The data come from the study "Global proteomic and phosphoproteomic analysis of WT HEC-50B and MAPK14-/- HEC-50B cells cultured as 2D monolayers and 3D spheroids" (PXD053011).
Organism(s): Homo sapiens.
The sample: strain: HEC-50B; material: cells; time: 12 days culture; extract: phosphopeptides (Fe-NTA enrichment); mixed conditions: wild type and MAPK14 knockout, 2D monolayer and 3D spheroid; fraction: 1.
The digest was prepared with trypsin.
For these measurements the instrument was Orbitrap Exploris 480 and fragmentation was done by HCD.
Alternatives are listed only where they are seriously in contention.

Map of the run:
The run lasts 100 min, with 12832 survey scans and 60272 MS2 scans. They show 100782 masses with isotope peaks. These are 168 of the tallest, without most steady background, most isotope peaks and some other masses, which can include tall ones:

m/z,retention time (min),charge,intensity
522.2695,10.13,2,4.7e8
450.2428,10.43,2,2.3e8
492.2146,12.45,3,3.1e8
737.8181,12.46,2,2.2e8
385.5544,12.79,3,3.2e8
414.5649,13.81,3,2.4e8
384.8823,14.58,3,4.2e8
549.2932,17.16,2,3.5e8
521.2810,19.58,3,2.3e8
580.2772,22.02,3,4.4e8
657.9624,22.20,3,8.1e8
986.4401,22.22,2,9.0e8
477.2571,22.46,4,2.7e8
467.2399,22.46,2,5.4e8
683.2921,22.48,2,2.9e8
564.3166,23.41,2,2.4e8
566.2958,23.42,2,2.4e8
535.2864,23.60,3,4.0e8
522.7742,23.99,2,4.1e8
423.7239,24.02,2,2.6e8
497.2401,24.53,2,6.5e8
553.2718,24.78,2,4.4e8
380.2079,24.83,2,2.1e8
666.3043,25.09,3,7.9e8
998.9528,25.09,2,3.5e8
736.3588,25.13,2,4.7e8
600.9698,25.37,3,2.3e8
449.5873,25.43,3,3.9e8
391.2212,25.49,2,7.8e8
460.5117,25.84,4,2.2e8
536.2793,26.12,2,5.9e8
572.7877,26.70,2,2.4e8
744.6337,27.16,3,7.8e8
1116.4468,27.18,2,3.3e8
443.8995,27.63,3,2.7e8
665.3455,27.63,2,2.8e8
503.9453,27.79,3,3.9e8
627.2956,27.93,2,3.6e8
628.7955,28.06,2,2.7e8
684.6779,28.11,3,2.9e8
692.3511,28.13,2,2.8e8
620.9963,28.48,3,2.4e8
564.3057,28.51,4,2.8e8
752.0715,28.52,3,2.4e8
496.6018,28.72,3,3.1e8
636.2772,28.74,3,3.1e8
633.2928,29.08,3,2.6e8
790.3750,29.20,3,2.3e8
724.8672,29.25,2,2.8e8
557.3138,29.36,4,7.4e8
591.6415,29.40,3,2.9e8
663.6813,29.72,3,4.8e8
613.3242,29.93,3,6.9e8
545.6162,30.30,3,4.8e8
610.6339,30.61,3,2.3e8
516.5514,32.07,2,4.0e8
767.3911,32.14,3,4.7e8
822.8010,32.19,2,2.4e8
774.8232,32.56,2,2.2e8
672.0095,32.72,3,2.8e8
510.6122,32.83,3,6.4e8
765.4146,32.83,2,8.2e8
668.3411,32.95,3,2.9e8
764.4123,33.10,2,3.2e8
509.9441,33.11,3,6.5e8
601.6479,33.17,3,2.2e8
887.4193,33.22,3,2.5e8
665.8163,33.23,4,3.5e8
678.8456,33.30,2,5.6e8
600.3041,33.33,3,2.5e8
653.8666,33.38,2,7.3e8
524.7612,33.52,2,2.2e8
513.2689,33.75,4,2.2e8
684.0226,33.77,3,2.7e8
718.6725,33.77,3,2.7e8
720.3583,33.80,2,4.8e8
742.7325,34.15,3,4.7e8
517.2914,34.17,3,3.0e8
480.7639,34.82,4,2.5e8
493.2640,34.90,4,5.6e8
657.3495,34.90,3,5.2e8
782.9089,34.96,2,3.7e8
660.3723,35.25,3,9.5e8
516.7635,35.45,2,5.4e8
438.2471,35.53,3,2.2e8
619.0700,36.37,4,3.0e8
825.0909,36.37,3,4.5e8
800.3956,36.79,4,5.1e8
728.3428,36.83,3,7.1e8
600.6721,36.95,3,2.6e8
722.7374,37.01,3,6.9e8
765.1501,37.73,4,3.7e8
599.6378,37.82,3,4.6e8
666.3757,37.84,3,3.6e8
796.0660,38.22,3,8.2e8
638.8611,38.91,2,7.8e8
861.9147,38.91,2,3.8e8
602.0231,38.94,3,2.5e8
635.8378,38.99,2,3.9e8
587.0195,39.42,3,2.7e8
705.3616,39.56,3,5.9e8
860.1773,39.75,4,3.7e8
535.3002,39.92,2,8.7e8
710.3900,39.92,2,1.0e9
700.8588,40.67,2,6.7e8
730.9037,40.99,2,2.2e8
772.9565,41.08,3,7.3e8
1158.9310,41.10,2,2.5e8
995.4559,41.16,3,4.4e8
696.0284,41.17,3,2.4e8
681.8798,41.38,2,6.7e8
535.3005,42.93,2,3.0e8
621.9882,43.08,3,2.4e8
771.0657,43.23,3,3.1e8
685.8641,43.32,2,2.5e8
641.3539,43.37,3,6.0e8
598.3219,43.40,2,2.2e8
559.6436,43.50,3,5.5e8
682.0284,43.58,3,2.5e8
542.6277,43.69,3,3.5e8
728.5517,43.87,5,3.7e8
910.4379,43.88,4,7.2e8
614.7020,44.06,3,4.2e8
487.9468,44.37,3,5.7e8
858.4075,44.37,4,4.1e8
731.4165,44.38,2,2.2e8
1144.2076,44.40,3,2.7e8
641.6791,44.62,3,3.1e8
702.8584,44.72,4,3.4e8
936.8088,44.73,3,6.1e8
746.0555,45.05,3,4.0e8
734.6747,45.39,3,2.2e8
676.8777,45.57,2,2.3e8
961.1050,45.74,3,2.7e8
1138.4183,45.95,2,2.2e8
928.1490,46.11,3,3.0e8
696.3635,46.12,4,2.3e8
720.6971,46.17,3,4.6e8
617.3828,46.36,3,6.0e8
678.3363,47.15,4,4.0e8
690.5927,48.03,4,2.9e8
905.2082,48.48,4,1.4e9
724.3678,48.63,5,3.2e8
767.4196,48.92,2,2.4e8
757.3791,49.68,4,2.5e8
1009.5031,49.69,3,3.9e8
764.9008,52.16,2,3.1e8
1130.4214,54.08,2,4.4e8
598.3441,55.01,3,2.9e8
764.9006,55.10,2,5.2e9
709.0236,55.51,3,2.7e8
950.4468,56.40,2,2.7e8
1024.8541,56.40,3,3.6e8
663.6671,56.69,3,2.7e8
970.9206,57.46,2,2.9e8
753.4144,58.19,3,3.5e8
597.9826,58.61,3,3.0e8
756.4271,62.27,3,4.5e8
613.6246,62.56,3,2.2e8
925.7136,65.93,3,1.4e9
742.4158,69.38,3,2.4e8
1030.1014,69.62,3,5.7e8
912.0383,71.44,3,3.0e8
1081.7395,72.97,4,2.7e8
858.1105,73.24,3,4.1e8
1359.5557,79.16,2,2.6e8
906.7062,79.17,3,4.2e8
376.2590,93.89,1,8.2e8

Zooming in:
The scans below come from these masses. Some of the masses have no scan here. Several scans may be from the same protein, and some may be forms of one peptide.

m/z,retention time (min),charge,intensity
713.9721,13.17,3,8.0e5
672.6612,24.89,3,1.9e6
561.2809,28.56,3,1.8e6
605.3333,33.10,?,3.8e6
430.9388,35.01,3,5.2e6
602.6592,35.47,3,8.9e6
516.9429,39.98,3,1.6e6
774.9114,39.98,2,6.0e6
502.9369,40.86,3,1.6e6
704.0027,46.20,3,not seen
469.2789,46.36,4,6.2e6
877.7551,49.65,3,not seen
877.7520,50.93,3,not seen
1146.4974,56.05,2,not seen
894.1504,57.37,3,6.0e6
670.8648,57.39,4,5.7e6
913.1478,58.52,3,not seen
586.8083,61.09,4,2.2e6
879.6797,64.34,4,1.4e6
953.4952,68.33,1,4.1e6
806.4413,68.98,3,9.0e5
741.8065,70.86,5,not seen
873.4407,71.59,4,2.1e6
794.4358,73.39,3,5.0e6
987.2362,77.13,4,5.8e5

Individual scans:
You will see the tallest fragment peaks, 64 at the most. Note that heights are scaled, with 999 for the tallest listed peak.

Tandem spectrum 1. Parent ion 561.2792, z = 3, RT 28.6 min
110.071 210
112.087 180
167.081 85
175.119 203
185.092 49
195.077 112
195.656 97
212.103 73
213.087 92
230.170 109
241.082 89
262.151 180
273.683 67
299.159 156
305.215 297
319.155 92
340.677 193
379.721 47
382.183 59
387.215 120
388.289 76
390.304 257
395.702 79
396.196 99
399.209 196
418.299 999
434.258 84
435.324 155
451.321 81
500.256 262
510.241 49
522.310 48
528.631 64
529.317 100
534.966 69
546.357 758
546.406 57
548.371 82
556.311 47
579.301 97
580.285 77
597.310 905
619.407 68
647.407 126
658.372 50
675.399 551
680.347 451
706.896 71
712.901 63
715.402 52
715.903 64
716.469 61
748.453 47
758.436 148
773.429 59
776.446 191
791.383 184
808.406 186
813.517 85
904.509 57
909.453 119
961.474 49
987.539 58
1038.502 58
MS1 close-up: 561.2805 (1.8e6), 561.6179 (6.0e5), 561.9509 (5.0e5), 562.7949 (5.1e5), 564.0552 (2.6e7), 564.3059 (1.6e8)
Top hit: (tmtpro)-IQETQT(ph)PTHSR
How sure: 99%
Peak annotations: y1 +R = 175.119; y2 +S = 262.151; y3 +H = 399.209; y4 +T = 500.256; y5 +P = 597.310; y5 2+ = 299.159; b1 +(tmtpro)-I = 418.299; b2 +Q = 546.357; b3 +E = 675.399; b4 +T = 776.446; b5 +Q = 904.509; y3-NH3 = 382.183; y5-H2O = 579.301; y5-NH3 = 580.285; y6-H3PO4 = 680.347; y6-H3PO4 2+ = 340.677; y7-H3PO4 = 808.406; y8-H3PO4 = 909.453; y9-H3PO4 = 1038.502; b3-NH3 = 658.372; b4-H2O = 758.436; b6-H3PO4 = 987.539; a1 = 390.304; a3 = 647.407; a4 = 748.453; H immonium = 110.071; R-NH3 immonium = 112.087; intact tag = 305.215

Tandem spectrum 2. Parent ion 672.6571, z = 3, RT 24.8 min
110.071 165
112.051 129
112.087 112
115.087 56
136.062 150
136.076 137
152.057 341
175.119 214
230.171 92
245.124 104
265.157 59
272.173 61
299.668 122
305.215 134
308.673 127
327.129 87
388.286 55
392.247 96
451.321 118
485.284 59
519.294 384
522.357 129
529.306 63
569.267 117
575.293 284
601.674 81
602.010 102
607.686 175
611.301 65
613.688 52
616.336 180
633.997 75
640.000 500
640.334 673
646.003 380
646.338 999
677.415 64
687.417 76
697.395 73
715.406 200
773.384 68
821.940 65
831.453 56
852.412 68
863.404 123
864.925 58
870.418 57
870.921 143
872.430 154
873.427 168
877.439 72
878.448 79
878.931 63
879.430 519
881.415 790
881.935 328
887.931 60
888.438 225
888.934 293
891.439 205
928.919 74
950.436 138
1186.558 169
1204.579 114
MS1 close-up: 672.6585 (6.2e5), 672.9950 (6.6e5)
Top hit: (tmtpro)-SHSVPRS(ph)PSQGSYSR
How sure: 99%
Peak annotations: y1 +R = 175.119; y5 = 569.267; y8 +PSQ = 881.415; b1 +(tmtpro)-S = 392.247; b2 +H = 529.306; b2 2+ = 265.157; b3 +S = 616.336; b3 2+ = 308.673; b4 +V = 715.406; y2-NH3 = 245.124; y8-H2O = 863.404; y9-H3PO4 = 950.436; b3-H2O 2+ = 299.668; b4-H2O = 697.395; b7-H3PO4 2+ = 519.294; precursor-H3PO4 3+ = 640.000; H immonium = 110.071; R-NH3 immonium = 112.087; Y immonium = 136.076; intact tag = 305.215; precursor-H3PO4 3+ isotope = 640.334

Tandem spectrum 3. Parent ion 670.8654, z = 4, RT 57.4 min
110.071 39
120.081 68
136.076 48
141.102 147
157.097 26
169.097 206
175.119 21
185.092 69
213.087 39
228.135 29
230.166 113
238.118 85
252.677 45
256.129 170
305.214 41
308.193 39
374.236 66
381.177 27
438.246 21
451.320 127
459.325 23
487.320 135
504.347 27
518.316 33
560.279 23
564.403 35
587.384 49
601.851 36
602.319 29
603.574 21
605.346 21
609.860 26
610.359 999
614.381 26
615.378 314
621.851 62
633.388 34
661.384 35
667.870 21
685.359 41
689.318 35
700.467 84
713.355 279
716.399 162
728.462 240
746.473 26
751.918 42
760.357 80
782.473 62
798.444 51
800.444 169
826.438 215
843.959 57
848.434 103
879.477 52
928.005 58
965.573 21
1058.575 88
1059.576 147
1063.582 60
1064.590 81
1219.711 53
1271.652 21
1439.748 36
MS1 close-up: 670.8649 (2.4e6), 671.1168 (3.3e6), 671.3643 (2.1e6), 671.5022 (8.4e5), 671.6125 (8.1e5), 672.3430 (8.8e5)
Top hit: (tmtpro)-S(ph)LQLPASPAPDPSPRPAYK(tmtpro)
How sure: 99%
Peak annotations: y1 +K(tmtpro) = 451.320; y2 +Y = 614.381; y4 +PA = 782.473; y6 2+ +PR = 518.316; y8 +PS = 1219.711; y8 2+ = 610.359; y9 2+ +D = 667.870; y10 2+ +P = 716.399; y11 2+ +A = 751.918; y12 2+ +P = 800.444; y13 2+ +S = 843.959; y14 2+ +A = 879.477; y15 2+ +P = 928.005; b3 +(tmtpro)-S(ph)LQ = 713.355; b4 +L = 826.438; y8-NH3 2+ = 601.851; b2-H3PO4 = 487.320; b3-H3PO4 = 615.378; b4-H3PO4 = 728.462; a3 = 685.359; a4 = 798.444; int. PA-CO = 141.102; int. SP-CO = 157.097; int. PA = 169.097; int. SP = 185.092; int. PD = 213.087; int. PAS-H2O = 238.118; int. PAS = 256.129; int. PAPD = 381.177; int. PSPR = 438.246; Y immonium = 136.076; intact tag = 305.214

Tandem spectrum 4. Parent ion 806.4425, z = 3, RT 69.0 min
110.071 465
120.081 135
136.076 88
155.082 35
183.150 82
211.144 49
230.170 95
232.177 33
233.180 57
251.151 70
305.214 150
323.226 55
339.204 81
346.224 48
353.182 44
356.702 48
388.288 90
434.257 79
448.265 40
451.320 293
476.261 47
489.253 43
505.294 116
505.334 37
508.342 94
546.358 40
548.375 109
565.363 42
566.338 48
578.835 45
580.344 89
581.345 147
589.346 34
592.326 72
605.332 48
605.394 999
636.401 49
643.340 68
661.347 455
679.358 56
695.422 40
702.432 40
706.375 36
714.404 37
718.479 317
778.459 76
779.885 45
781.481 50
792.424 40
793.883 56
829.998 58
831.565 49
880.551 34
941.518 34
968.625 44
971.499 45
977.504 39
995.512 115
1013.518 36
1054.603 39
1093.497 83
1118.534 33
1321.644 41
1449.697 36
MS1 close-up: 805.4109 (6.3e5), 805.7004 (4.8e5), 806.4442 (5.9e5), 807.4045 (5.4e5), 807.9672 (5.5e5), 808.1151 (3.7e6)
Top hit: (tmtpro)-EASS(ph)PPASPLQHLLPGK(tmtpro)
How sure: 85%
Alternatives: (tmtpro)-EASSPPAS(ph)PLQHLLPGK(tmtpro) (prob. 15%)
Peak annotations (first sequence): y1 +K(tmtpro) = 451.320; y2 +G = 508.342; y3 +P = 605.394; y4 +L = 718.479; y5 +L = 831.565; y6 +H = 968.625; y12 2+ = 781.481; y13 2+ +P = 829.998; b1 +(tmtpro)-E = 434.257; b2 +A = 505.294; b3 +S = 592.326; b10 = 1321.644; b11 +Q = 1449.697; b12 2+ +H = 793.883; b4-H3PO4 = 661.347; b8-H3PO4 = 1013.518; b8-H2O = 1093.497; int. PG = 155.082; int. PL-CO = 183.150; int. PL = 211.144; int. HL = 251.151; int. PLQ = 339.204; int. PPAS = 353.182; int. PLQH = 476.261; int. PLQHL = 589.346; int. PLQHLL = 702.432; H immonium = 110.071; intact tag = 305.214

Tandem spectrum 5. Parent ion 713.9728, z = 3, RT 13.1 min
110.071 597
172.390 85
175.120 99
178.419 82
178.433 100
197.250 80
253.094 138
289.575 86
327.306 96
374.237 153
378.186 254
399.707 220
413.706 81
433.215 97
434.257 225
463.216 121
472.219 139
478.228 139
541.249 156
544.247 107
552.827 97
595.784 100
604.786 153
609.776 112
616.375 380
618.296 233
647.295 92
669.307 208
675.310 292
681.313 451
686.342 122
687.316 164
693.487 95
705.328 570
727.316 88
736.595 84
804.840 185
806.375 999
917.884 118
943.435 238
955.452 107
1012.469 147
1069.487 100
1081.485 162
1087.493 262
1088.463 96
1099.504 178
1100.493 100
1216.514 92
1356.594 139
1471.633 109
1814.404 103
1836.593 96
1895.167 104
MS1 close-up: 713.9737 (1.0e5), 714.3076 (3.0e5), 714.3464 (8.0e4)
Top hit: (tmtpro)-EHDS(ph)AEGSHTSGQSNGR
How sure: 99%
Peak annotations: y1 +R = 175.120; y4 +SNG = 433.215; y6 +GQ = 618.296; y7 +S = 705.328; y8 +T = 806.375; y9 +H = 943.435; y9 2+ = 472.219; y11 +GS = 1087.493; y11 2+ = 544.247; b1 +(tmtpro)-E = 434.257; b3 +HD = 686.342; y7-H2O = 687.316; y9-H2O 2+ = 463.216; y11-H2O = 1069.487; y14-H3PO4 = 1356.594; y16-H3PO4 2+ = 804.840; b4-H3PO4 2+ = 378.186; b5-H3PO4 2+ = 413.706; b6-H3PO4 = 955.452; b6-H3PO4 2+ = 478.228; b7-H3PO4 = 1012.469; b8-H3PO4 = 1099.504; b10-H3PO4 2+ = 669.307; precursor-H3PO4 3+ = 681.313; int. HD = 253.094; H immonium = 110.071

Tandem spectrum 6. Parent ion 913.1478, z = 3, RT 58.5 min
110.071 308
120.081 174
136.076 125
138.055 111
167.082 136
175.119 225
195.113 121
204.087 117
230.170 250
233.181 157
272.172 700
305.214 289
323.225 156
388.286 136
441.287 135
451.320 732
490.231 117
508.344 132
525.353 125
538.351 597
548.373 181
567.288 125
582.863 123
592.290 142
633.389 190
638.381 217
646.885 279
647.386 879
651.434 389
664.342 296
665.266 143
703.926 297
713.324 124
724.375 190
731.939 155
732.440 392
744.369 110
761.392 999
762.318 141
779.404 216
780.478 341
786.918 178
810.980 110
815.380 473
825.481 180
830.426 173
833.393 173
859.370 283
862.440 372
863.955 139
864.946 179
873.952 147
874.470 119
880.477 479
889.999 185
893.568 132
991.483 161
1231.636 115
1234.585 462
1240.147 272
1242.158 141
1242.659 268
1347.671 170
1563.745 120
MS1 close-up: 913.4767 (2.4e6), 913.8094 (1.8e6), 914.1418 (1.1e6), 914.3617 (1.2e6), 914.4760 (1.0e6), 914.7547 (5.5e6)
Top hit: (tmtpro)-RTPSLS(ph)SLNSQDSSIEISK(tmtpro)
How sure: 25%
Alternatives: (tmtpro)-RTPSLSS(ph)LNSQDSSIEISK(tmtpro) (prob. 20%); (tmtpro)-RTPSLSSLNS(ph)QDSSIEISK(tmtpro) (prob. 20%); (tmtpro)-RTPSLSSLNSQDS(ph)SIEISK(tmtpro) (prob. 10%)
Peak annotations (first sequence): y1 +K(tmtpro) = 451.320; y2 +S = 538.351; y3 +I = 651.434; y4 +E = 780.478; y5 +I = 893.568; b12-H3PO4 2+ = 786.918; b14-H3PO4 2+ = 873.952; intact tag = 305.214

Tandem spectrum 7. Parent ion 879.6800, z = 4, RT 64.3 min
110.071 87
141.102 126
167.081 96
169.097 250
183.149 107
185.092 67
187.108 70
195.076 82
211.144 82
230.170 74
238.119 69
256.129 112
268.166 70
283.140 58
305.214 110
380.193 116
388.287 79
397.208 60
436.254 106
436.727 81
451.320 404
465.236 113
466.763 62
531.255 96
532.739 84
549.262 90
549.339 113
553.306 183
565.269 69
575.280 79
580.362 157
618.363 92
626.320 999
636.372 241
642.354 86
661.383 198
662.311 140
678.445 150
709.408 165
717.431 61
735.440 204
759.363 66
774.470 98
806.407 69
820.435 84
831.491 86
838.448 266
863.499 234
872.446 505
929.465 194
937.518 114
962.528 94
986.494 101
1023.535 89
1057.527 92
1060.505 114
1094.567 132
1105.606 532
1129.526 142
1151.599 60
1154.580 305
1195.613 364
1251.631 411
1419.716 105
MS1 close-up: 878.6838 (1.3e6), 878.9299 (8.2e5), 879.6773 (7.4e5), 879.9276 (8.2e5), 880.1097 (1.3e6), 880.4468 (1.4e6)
Top hit: (tmtpro)-MLSVQC(cam)ATPS(ph)PPTSPASPAPPANPLSSESPR
How sure: 35%
Alternatives: (tmtpro)-MLSVQC(cam)ATPSPPTS(ph)PASPAPPANPLSSESPR (prob. 30%); (tmtpro)-MLSVQC(cam)ATPSPPTSPAS(ph)PAPPANPLSSESPR (prob. 30%)
Peak annotations (first sequence): y5 = 575.280; y6 +S = 662.311; y8 +PL = 872.446; y8 2+ = 436.727; y9 +N = 986.494; y10 +A = 1057.527; y11 +P = 1154.580; y12 +P = 1251.631; y12 2+ = 626.320; y14 +PA = 1419.716; b1 +(tmtpro)-M = 436.254; b2 +L = 549.339; b3 +S = 636.372; b4 +V = 735.440; b5 +Q = 863.499; b6 +C(cam) = 1023.535; b7 +A = 1094.567; b8 +T = 1195.613; b3-H2O = 618.363; b4-H2O = 717.431; int. PA-CO = 141.102; int. SP-H2O = 167.081; int. PA = 169.097; int. PL-CO = 183.149; int. SP = 185.092; int. SV = 187.108; int. PL = 211.144; int. SPA-H2O = 238.119; int. SPA = 256.129; int. PAN = 283.140; int. PPAN = 380.193; intact tag = 305.214

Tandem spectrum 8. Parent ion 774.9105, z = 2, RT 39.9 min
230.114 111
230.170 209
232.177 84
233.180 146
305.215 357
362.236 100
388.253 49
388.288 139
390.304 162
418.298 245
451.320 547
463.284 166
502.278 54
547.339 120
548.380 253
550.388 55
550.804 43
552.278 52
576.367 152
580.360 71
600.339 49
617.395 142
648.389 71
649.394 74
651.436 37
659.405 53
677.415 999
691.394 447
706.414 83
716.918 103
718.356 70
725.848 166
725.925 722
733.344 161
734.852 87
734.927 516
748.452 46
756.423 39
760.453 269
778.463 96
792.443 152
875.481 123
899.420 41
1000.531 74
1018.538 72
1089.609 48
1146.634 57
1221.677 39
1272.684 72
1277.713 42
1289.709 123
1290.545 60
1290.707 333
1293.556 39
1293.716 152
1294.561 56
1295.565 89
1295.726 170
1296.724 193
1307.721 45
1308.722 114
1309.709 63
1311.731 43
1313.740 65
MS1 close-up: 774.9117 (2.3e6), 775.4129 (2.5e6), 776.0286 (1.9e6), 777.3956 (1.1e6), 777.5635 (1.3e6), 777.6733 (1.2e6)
Top hit: (tmtpro)-GTLDT(ph)PEK(tmtpro)
How sure: 99%
Peak annotations: y1 +K(tmtpro) = 451.320; y2 +E = 580.360; y3 +P = 677.415; b1 +(tmtpro)-G = 362.236; b2 +T = 463.284; b3 +L = 576.367; b4 +D = 691.394; y3-H2O = 659.405; y4-H3PO4 = 760.453; y5-H3PO4 = 875.481; y7-H3PO4 = 1089.609; b7-H3PO4 = 1000.531; precursor-H3PO4 2+ = 725.925; intact tag = 305.215

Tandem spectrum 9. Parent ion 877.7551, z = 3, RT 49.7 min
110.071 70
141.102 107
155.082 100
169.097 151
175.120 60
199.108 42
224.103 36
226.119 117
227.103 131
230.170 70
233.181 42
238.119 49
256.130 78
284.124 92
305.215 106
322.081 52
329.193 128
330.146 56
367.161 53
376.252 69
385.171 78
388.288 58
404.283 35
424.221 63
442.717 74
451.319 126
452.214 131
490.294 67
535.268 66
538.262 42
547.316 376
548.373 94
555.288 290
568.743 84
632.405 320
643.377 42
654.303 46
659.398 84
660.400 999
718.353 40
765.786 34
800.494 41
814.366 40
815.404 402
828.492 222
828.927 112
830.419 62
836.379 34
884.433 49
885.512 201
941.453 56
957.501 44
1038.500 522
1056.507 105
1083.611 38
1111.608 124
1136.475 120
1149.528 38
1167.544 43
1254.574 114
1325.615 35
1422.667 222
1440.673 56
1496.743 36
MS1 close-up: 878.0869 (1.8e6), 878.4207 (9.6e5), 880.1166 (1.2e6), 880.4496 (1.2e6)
Top hit: (tmtpro)-ANGLPAGPEPASEPGS(ph)PYPEGPR
How sure: 99%
Peak annotations: y1 +R = 175.120; y3 +GP = 329.193; y5 +PE = 555.288; y6 +Y = 718.353; y7 +P = 815.404; y10 +PGS(ph) = 1136.475; y10 2+ = 568.743; b1 +(tmtpro)-A = 376.252; b2 +N = 490.294; b3 +G = 547.316; b4 +L = 660.400; b6 +PA = 828.492; b7 +G = 885.512; b9 +PE = 1111.608; y5-NH3 = 538.262; y8-H3PO4 = 884.433; y8-H3PO4 2+ = 442.717; y9-H3PO4 = 941.453; y10-H3PO4 = 1038.500; y11-H3PO4 = 1167.544; y12-H3PO4 = 1254.574; y13-H3PO4 = 1325.615; y14-H3PO4 = 1422.667; b4-NH3 = 643.377; a4 = 632.405; a6 = 800.494; a9 = 1083.611; int. PA-CO = 141.102; int. GP = 155.082; int. PA = 169.097; int. PE-CO = 199.108; int. PAG = 226.119; int. PE = 227.103; int. PAS-H2O = 238.119; int. PAS = 256.130; int. GPE = 284.124; int. PGS(ph) = 322.081; int. EPAS = 385.171; int. PAGPE = 452.214; intact tag = 305.215

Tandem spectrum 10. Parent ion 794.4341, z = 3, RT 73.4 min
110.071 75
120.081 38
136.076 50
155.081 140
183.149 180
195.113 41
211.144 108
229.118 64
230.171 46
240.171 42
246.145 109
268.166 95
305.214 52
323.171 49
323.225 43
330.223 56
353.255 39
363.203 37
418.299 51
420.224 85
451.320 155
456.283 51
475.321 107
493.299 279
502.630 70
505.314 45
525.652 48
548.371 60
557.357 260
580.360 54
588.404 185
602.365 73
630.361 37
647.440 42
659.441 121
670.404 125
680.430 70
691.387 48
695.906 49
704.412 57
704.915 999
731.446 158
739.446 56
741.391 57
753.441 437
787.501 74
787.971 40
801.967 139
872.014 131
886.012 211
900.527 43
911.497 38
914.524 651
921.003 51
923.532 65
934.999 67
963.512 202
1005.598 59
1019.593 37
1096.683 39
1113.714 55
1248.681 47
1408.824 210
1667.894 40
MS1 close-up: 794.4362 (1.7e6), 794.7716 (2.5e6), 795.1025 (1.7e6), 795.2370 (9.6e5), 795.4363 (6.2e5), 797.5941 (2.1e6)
Top hit: (tmtpro)-GLLAQGLRPES(ph)PPPAGPLLN
How sure: 98%
Peak annotations: y2 +LN = 246.145; y4 +PL = 456.283; b2 +(tmtpro)-GL = 475.321; b3 +L = 588.404; b4 +A = 659.441; b5 +Q = 787.501; b8 +GLR = 1113.714; b8 2+ = 557.357; b10 2+ +PE = 670.404; b15 2+ = 934.999; b16 2+ +G = 963.512; y2-NH3 = 229.118; b8-NH3 = 1096.683; b11-H3PO4 = 1408.824; b11-H3PO4 2+ = 704.915; b12-H3PO4 2+ = 753.441; b13-H3PO4 2+ = 801.967; b15-H3PO4 2+ = 886.012; b16-H3PO4 2+ = 914.524; b18-H3PO4 2+ = 1019.593; int. GP = 155.081; int. PL-CO = 183.149; int. PP = 195.113; int. PL = 211.144; int. GPL = 268.166; int. PPAG = 323.171; int. PPPA = 363.203; int. PPPAG = 420.224; intact tag = 305.214

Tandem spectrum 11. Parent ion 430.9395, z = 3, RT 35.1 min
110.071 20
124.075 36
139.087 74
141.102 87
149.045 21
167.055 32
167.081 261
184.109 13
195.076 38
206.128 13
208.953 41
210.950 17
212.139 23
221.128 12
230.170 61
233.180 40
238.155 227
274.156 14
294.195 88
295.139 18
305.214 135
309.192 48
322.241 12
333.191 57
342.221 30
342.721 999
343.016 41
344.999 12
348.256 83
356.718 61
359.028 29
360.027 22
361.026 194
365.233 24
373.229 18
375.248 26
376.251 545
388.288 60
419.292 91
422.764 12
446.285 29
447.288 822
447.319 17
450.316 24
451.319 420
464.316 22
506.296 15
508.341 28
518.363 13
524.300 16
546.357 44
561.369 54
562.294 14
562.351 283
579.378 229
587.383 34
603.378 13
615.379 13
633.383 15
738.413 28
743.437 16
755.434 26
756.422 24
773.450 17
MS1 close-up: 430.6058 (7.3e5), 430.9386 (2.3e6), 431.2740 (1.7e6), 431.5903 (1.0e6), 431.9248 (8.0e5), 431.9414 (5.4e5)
Top hit: (tmtpro)-AAPAQPK(tmtpro)
How sure: 95%
Peak annotations: y1 +K(tmtpro) = 451.319; y5 2+ = 422.764; b1 +(tmtpro)-A = 376.251; b2 +A = 447.288; b4 +PA = 615.379; b5 +Q = 743.437; a1 = 348.256; a2 = 419.292; a4 = 587.383; intact tag = 305.214

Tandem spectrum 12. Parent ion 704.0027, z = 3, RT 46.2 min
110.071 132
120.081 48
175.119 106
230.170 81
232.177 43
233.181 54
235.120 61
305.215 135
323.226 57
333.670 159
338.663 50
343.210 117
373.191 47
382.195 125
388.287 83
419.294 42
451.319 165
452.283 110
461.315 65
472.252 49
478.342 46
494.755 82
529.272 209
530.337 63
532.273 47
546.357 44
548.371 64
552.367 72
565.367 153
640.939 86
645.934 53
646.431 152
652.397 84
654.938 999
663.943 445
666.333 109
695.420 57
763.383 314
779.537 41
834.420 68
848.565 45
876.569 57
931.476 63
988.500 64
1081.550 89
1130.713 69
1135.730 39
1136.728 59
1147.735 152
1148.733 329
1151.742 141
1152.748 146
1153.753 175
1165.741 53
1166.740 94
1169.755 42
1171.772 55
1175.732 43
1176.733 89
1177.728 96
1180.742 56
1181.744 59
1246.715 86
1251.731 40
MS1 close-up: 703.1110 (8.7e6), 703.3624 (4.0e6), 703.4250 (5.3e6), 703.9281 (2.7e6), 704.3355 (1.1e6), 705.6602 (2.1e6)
Top hit: (tmtpro)-FLSES(ph)SSGPAPHGEPAR
How sure: 45%
Alternatives: (tmtpro)-FLSESSS(ph)GPAPHGEPAR (prob. 25%); (tmtpro)-FLSESS(ph)SGPAPHGEPAR (prob. 20%)
Peak annotations (first sequence): y1 +R = 175.119; y3 +PA = 343.210; y4 +E = 472.252; y5 +G = 529.272; y6 +H = 666.333; y6 2+ = 333.670; y7 +P = 763.383; y7 2+ = 382.195; y8 +A = 834.420; y9 +P = 931.476; y10 +G = 988.500; y10 2+ = 494.755; b1 +(tmtpro)-F = 452.283; b2 +L = 565.367; b3 +S = 652.397; y7-H2O 2+ = 373.191; b8-H3PO4 = 1081.550; H immonium = 110.071; F immonium = 120.081; intact tag = 305.215

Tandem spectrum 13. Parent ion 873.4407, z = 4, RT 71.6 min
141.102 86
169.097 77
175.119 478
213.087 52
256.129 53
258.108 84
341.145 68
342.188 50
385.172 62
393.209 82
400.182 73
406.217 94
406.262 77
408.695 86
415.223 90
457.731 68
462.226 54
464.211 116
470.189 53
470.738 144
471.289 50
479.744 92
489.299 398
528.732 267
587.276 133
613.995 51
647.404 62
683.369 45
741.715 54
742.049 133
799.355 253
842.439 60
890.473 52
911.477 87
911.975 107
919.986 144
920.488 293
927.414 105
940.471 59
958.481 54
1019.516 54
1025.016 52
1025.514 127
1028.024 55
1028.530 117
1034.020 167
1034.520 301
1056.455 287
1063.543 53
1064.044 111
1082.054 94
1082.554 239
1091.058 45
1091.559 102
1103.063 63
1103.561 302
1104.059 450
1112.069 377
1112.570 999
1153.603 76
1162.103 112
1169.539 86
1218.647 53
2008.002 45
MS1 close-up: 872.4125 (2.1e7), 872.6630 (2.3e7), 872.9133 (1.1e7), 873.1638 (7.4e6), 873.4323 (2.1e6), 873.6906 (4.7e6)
Top hit: (tmtpro)-TT(ph)PDQELVPASEPVWERPWSVEEIRR
How sure: 90%
Peak annotations: y1 +R = 175.119; y14 2+ = 919.986; y16 2+ +SE = 1028.024; y17 2+ +A = 1063.543; y18 2+ +P = 1112.069; y18 3+ = 741.715; b1 +(tmtpro)-T = 406.262; b2 +T(ph) = 587.276; b4 +PD = 799.355; b5 +Q = 927.414; b6 +E = 1056.455; b7 +L = 1169.539; y9-H2O = 1153.603; y14-NH3 2+ = 911.477; y16-NH3 2+ = 1019.516; y18-H2O 2+ = 1103.063; y18-NH3 2+ = 1103.561; b2-H3PO4 = 489.299; b6-H3PO4 = 958.481; int. PAS = 256.129; int. PDQ = 341.145; int. PASE = 385.172; int. PDQE = 470.189; y18 3+ isotope = 742.049; y14-NH3 2+ isotope = 911.975; y14 2+ isotope = 920.488; y16 2+ isotope = 1028.530; y17 2+ isotope = 1064.044; y18-NH3 2+ isotope = 1104.059

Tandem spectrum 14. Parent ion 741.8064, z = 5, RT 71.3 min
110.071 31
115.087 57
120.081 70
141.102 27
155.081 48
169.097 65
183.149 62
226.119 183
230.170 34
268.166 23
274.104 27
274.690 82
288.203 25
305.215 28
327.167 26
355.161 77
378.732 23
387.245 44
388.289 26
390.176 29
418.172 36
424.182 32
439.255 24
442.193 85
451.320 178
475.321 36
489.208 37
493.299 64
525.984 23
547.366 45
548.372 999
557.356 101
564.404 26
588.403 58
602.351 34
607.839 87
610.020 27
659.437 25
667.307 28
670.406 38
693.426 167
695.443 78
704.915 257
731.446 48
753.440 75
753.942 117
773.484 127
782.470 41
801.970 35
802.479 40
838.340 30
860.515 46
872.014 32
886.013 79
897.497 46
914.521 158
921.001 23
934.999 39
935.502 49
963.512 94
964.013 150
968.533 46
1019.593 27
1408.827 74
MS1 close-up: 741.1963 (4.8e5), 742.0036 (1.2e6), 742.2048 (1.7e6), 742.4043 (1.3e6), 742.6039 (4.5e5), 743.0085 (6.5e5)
Compared with scan 10, the neutral mass is about 1323.72 Da heavier. Shared peaks include that scan's b2, b3, b4, b8 2+, b10 2+, b15 2+ and b16 2+.
Top hit: (tmtpro)-GLLAQGLRPES(ph)PPPAGPLLNGAPAGESPQPK(tmtpro)
How sure: 99%
Peak annotations: y1 +K(tmtpro) = 451.320; y2 +P = 548.372; y2 2+ = 274.690; y4 +PQ = 773.484; y4 2+ = 387.245; y5 +S = 860.515; y9 2+ = 607.839; b2 +(tmtpro)-GL = 475.321; b3 +L = 588.403; b4 +A = 659.437; b8 2+ = 557.356; b10 2+ +PE = 670.406; b15 2+ = 934.999; b16 2+ +G = 963.512; y4-NH3 2+ = 378.732; b11-H3PO4 = 1408.827; b11-H3PO4 2+ = 704.915; b12-H3PO4 2+ = 753.440; b13-H3PO4 2+ = 801.970; b15-H3PO4 2+ = 886.013; b16-H3PO4 2+ = 914.521; b18-H3PO4 2+ = 1019.593; int. PA-CO = 141.102; int. GP = 155.081; int. PA = 169.097; int. PQ = 226.119; int. GPL = 268.166; int. GES = 274.104; int. PAGE = 355.161; int. ESPQ = 442.193; intact tag = 305.215; b12-H3PO4 2+ isotope = 753.942; b13-H3PO4 2+ isotope = 802.479; b15 2+ isotope = 935.502; b16 2+ isotope = 964.013

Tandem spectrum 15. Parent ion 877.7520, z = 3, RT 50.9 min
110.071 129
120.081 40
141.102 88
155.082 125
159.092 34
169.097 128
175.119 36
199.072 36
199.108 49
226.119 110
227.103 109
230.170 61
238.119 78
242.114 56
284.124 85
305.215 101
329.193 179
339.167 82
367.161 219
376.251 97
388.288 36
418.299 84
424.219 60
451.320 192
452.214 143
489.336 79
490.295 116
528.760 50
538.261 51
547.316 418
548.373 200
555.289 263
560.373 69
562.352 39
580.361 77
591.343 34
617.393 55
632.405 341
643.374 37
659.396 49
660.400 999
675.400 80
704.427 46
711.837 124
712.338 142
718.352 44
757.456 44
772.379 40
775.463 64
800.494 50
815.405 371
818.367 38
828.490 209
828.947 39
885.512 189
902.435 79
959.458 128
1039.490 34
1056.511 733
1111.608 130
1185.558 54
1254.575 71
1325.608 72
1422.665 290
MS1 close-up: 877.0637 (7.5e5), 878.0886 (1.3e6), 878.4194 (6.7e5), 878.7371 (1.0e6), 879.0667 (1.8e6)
Same precursor as scan 9. A modification may sit on another residue here, which would move the fragments between the two sites. Shared peaks include scan 9's b6, b7, b9, y1, y3, y5, y6 and y7.
Top hit: (tmtpro)-ANGLPAGPEPAS(ph)EPGSPYPEGPR
How sure: 99%
Peak annotations: y1 +R = 175.119; y3 +GP = 329.193; y5 +PE = 555.289; y6 +Y = 718.352; y7 +P = 815.405; y8 +S = 902.435; y9 +G = 959.458; y10 +P = 1056.511; y10 2+ = 528.760; y11 +E = 1185.558; b1 +(tmtpro)-A = 376.251; b2 +N = 490.295; b3 +G = 547.316; b4 +L = 660.400; b5 +P = 757.456; b6 +A = 828.490; b7 +G = 885.512; b9 +PE = 1111.608; y5-NH3 = 538.261; y10-NH3 = 1039.490; y12-H3PO4 = 1254.575; y13-H3PO4 = 1325.608; y14-H3PO4 = 1422.665; y14-H3PO4 2+ = 711.837; b4-NH3 = 643.374; a4 = 632.405; a6 = 800.494; int. PA-CO = 141.102; int. GP = 155.082; int. PA = 169.097; int. PE-CO = 199.108; int. PAG = 226.119; int. PE = 227.103; int. PGS = 242.114; int. GPE = 284.124; int. PGSP = 339.167; int. PAGPE = 452.214; intact tag = 305.215; y14-H3PO4 2+ isotope = 712.338

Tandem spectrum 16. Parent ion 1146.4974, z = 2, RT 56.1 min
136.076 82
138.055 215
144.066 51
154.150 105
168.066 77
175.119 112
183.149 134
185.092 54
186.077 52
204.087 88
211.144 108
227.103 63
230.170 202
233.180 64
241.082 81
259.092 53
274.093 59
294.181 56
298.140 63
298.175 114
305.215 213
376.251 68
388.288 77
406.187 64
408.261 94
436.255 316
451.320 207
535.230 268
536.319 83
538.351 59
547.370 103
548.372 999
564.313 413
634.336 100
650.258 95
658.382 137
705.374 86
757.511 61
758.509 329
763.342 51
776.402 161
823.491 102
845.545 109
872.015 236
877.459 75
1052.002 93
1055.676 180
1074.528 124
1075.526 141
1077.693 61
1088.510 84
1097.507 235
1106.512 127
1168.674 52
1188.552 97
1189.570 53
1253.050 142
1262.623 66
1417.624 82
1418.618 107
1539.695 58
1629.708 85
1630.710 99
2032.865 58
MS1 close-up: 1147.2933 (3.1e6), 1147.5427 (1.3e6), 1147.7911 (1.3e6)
Top hit: (tmtpro)-MQPDC(cam)S(ph)NPLTLDEC(cam)AR with an M+1 precursor
How sure: 99%
Peak annotations: y1 +R = 175.119; y3 +C(cam)A = 406.187; y4 +E = 535.230; y5 +D = 650.258; y6 +L = 763.342; y9 +PLT = 1074.528; b1 +(tmtpro)-M = 436.255; b2 +Q = 564.313; y12-H3PO4 = 1417.624; y14-H3PO4 = 1629.708; a1 = 408.261; a2 = 536.319; intact tag = 305.215; y9 isotope = 1075.526; y12-H3PO4 isotope = 1418.618; y14-H3PO4 isotope = 1630.710

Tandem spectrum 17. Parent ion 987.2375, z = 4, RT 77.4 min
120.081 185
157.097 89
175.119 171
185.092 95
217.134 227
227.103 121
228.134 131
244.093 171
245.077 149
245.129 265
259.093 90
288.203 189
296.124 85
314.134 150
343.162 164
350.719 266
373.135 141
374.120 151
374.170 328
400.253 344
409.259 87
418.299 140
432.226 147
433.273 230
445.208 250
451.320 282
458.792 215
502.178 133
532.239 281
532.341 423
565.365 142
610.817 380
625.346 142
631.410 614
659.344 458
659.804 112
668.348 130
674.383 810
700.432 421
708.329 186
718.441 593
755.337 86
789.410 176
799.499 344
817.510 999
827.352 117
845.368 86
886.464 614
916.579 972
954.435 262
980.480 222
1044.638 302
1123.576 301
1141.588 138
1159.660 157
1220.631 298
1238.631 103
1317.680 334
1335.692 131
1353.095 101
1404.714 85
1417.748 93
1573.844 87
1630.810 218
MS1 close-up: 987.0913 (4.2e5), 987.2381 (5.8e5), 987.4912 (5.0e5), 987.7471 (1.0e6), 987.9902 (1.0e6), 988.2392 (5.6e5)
Top hit: (tmtpro)-QVVSVVQDEEVGLPFEASPESPPPAS(ph)PDGVTEIR
How sure: 99%
Peak annotations: y1 +R = 175.119; y2 +I = 288.203; y6 = 674.383; y7 +D = 789.410; y8 +P = 886.464; y12 2+ = 659.804; y13 2+ +P = 708.329; b1 +(tmtpro)-Q = 433.273; b2 +V = 532.341; b3 +V = 631.410; b4 +S = 718.441; b5 +V = 817.510; b6 +V = 916.579; b7 +Q = 1044.638; b8 +D = 1159.660; b10 +EE = 1417.748; b12 +VG = 1573.844; y11-H3PO4 = 1123.576; y12-H3PO4 = 1220.631; y12-H3PO4 2+ = 610.817; y13-H3PO4 = 1317.680; y13-H3PO4 2+ = 659.344; y14-H3PO4 = 1404.714; y16-H3PO4 = 1630.810; b4-H2O = 700.432; b5-H2O = 799.499; int. VG = 157.097; int. SP = 185.092; int. PF-CO = 217.134; int. PE = 227.103; int. VQ = 228.134; int. QD = 244.093; int. DE = 245.077; int. PF = 245.129; int. EE = 259.093; int. SPE-H2O = 296.124; int. SPE = 314.134; int. VQD = 343.162; int. QDE = 373.135; int. DEE = 374.120; int. PFE = 374.170; int. PFEA = 445.208; int. QDEE = 502.178; int. PFEAS = 532.239; F immonium = 120.081

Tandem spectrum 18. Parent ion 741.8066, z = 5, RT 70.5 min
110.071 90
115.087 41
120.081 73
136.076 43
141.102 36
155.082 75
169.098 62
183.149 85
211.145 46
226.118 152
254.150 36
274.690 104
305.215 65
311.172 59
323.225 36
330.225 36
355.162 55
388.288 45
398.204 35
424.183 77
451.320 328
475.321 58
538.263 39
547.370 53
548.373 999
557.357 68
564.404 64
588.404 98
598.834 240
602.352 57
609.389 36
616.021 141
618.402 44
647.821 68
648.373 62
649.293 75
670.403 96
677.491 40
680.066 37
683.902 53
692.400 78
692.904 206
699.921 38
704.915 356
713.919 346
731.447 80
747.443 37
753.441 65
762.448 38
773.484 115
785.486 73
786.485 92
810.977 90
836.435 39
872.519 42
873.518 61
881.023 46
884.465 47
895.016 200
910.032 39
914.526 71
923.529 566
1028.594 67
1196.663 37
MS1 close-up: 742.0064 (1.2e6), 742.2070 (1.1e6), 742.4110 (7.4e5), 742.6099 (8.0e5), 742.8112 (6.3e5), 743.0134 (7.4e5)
Same precursor as scan 14. A modification may sit on another residue here, which would move the fragments between the two sites. Shared peaks include scan 14's b2, b3, b8 2+, b10 2+, y1, y2, y2 2+ and y4.
Top hit: (tmtpro)-GLLAQGLRPESPPPAGPLLNGAPAGES(ph)PQPK(tmtpro)
How sure: 90%
Peak annotations: y1 +K(tmtpro) = 451.320; y2 +P = 548.373; y2 2+ = 274.690; y4 +PQ = 773.484; y9 2+ = 647.821; b2 +(tmtpro)-GL = 475.321; b3 +L = 588.404; b8 2+ = 557.357; b10 2+ +PE = 670.403; b11 2+ +S = 713.919; b12 2+ +P = 762.448; b13 2+ +P = 810.977; b15 2+ +PA = 895.016; b16 2+ +G = 923.529; b18 2+ +PL = 1028.594; y9-H3PO4 = 1196.663; y9-H3PO4 2+ = 598.834; b11-H2O 2+ = 704.915; b12-H2O 2+ = 753.441; b16-H2O 2+ = 914.526; int. PA-CO = 141.102; int. GP = 155.082; int. PA = 169.098; int. PL-CO = 183.149; int. PL = 211.145; int. PQ = 226.118; int. PAGE = 355.162; intact tag = 305.215

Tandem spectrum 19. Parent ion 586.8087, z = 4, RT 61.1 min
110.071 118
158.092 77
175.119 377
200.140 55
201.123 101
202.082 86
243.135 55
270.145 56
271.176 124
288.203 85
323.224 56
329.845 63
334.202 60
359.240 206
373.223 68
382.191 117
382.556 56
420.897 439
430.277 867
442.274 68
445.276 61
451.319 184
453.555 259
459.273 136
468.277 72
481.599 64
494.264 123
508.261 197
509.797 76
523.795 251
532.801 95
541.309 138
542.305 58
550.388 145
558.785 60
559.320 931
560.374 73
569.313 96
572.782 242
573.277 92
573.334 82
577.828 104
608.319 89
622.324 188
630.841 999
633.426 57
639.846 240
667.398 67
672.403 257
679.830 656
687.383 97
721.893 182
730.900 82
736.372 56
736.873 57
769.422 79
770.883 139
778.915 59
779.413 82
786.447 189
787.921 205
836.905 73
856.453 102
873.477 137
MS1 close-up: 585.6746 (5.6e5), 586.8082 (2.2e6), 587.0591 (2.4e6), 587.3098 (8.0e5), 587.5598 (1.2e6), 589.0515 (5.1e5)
Top hit: (tmtpro)-HRS(ph)IHEVDISNLEAALR
How sure: 99%
Peak annotations: y1 +R = 175.119; y2 +L = 288.203; y3 +A = 359.240; y4 +A = 430.277; y5 +E = 559.320; y6 +L = 672.403; y7 +N = 786.447; y8 +S = 873.477; b1 +(tmtpro)-H = 442.274; b5 2+ = 508.261; b6 2+ +E = 572.782; b6 3+ = 382.191; b8 2+ +VD = 679.830; b8 3+ = 453.555; b9 2+ +I = 736.372; b11 2+ +SN = 836.905; y1-NH3 = 158.092; y2-NH3 = 271.176; y5-H2O = 541.309; y7-NH3 = 769.422; y8-NH3 = 856.453; b3-H3PO4 = 667.398; b3-H3PO4 2+ = 334.202; b5-H3PO4 2+ = 459.273; b6-H3PO4 2+ = 523.795; b7-H3PO4 2+ = 573.334; b8-H3PO4 2+ = 630.841; b9-H3PO4 2+ = 687.383; b10-H3PO4 2+ = 730.900; b10-H2O 2+ = 770.883; b11-H3PO4 2+ = 787.921; int. IS = 201.123; int. SN = 202.082; int. LE = 243.135; H immonium = 110.071; b9 2+ isotope = 736.873

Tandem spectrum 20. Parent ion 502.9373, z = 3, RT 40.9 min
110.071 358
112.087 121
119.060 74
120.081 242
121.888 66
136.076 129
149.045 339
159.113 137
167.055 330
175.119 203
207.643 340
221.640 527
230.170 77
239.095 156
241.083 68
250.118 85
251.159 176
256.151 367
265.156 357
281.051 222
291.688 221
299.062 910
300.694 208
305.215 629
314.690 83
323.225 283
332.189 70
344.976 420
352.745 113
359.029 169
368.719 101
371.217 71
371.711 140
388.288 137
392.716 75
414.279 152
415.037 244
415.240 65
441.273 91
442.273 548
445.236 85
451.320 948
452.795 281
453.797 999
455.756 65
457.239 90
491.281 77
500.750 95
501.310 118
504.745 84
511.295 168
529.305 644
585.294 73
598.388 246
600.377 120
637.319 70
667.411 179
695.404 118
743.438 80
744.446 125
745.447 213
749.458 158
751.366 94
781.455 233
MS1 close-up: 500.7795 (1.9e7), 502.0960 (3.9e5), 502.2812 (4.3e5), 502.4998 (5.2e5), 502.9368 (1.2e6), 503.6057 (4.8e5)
Top hit: (tmtpro)-HSVNS(ph)FK(tmtpro)
How sure: 99%
Peak annotations: y1 +K(tmtpro) = 451.320; y2 +F = 598.388; b1 +(tmtpro)-H = 442.273; b1 2+ = 221.640; b2 +S = 529.305; b2 2+ = 265.156; b3 2+ +V = 314.690; b4 2+ +N = 371.711; y3-H3PO4 = 667.411; y4-H3PO4 = 781.455; b2-H2O = 511.295; b2-H2O 2+ = 256.151; a1 = 414.279; a2 = 501.310; a3 = 600.377; H immonium = 110.071; F immonium = 120.081; intact tag = 305.215

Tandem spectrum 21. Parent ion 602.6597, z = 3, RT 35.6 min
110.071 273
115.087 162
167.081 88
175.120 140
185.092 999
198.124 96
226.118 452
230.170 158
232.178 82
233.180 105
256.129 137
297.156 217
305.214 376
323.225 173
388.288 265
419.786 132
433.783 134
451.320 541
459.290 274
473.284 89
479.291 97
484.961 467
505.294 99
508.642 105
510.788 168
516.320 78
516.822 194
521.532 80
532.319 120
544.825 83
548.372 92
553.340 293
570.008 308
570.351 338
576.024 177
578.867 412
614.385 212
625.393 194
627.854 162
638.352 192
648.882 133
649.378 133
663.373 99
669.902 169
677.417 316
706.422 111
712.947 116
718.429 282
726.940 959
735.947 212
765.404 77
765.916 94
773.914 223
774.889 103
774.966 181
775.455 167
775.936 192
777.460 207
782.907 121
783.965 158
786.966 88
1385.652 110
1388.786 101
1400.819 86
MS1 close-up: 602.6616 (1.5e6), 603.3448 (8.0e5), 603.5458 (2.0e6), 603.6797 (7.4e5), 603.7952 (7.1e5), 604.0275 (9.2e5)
Top hit: (ac)-AAAPQAPGRGS(ph)LRK(tmtpro)
How sure: 90%
Peak annotations: y1 +K(tmtpro) = 451.320; y8 2+ = 627.854; y9 2+ +A = 663.373; y11 2+ +PQ = 775.936; b2 +(ac)-AA = 185.092; b3 +A = 256.129; y8-H3PO4 2+ = 578.867; y9-H3PO4 2+ = 614.385; y11-H3PO4 2+ = 726.940; b2-H2O = 167.081; precursor-H3PO4 3+ = 570.008; int. APG = 226.118; int. APQ = 297.156; intact tag = 305.214

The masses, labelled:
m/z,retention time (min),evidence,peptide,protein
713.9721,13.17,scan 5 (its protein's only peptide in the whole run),(tmtpro)-EHDS(ph)AEGSHTSGQSNGR,AGO2 (rests on one peptide)
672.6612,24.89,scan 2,(tmtpro)-SHSVPRS(ph)PSQGSYSR,PLEKHA6
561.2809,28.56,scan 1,(tmtpro)-IQETQT(ph)PTHSR,NIFK
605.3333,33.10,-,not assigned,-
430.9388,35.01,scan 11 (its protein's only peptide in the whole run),(tmtpro)-AAPAQPK(tmtpro),AQR (rests on one peptide)
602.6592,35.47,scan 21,(ac)-AAAPQAPGRGS(ph)LRK(tmtpro),RPP38
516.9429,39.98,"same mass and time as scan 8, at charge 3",(tmtpro)-GTLDT(ph)PEK(tmtpro),NIFK
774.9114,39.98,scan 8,(tmtpro)-GTLDT(ph)PEK(tmtpro),NIFK
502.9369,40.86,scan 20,(tmtpro)-HSVNS(ph)FK(tmtpro),WASHC2C
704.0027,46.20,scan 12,(tmtpro)-FLSES(ph)SSGPAPHGEPAR (site uncertain),KIDINS220
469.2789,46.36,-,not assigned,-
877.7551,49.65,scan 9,(tmtpro)-ANGLPAGPEPASEPGS(ph)PYPEGPR,PLEKHA6
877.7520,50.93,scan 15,(tmtpro)-ANGLPAGPEPAS(ph)EPGSPYPEGPR,PLEKHA6
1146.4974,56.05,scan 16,(tmtpro)-MQPDC(cam)S(ph)NPLTLDEC(cam)AR with an M+1 precursor,TFIP11
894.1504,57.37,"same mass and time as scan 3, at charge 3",(tmtpro)-S(ph)LQLPASPAPDPSPRPAYK(tmtpro),PLEKHA6
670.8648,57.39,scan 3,(tmtpro)-S(ph)LQLPASPAPDPSPRPAYK(tmtpro),PLEKHA6
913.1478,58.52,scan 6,(tmtpro)-RTPSLS(ph)SLNSQDSSIEISK(tmtpro) (only a guess),"KIDINS220, if the peptide is right"
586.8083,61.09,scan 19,(tmtpro)-HRS(ph)IHEVDISNLEAALR,PLEKHA6
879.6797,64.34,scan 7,(tmtpro)-MLSVQC(cam)ATPS(ph)PPTSPASPAPPANPLSSESPR (site uncertain),PLEKHA6
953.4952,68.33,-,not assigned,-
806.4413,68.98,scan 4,(tmtpro)-EASS(ph)PPASPLQHLLPGK(tmtpro) (site uncertain),NIBAN2
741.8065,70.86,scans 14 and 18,(tmtpro)-GLLAQGLRPES(ph)PPPAGPLLNGAPAGESPQPK(tmtpro),NIBAN2
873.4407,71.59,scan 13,(tmtpro)-TT(ph)PDQELVPASEPVWERPWSVEEIRR,WASHC2C
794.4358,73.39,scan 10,(tmtpro)-GLLAQGLRPES(ph)PPPAGPLLN,NIBAN2
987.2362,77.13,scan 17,(tmtpro)-QVVSVVQDEEVGLPFEASPESPPPAS(ph)PDGVTEIR,NIBAN2

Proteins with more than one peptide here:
- Scans 1 and 8: 2 peptides of MKI67 FHA domain-interacting nucleolar phosphoprotein (NIFK, Q9BYG3). These scans cover residues 219-226 and 274-284 of its 293 residues.
- Scans 2, 3, 7, 9, 15 and 19: 5 peptides of Pleckstrin homology domain-containing family A member 6 (PLEKHA6, Q9Y2H5). These scans cover residues 236-258, 453-467, 842-860, 865-881 and 1008-1038 of its 1048 residues.
- Scans 4, 10, 14, 17 and 18: 4 peptides of Protein Niban 2 (NIBAN2, Q96TA1). These scans cover residues 621-685 and 689-705 of its 746 residues.
- Scans 13 and 20: 2 peptides of WASH complex subunit 2C (WASHC2C, Q9Y4E1). These scans cover residues 5-30 and 908-914 of its 1341 residues.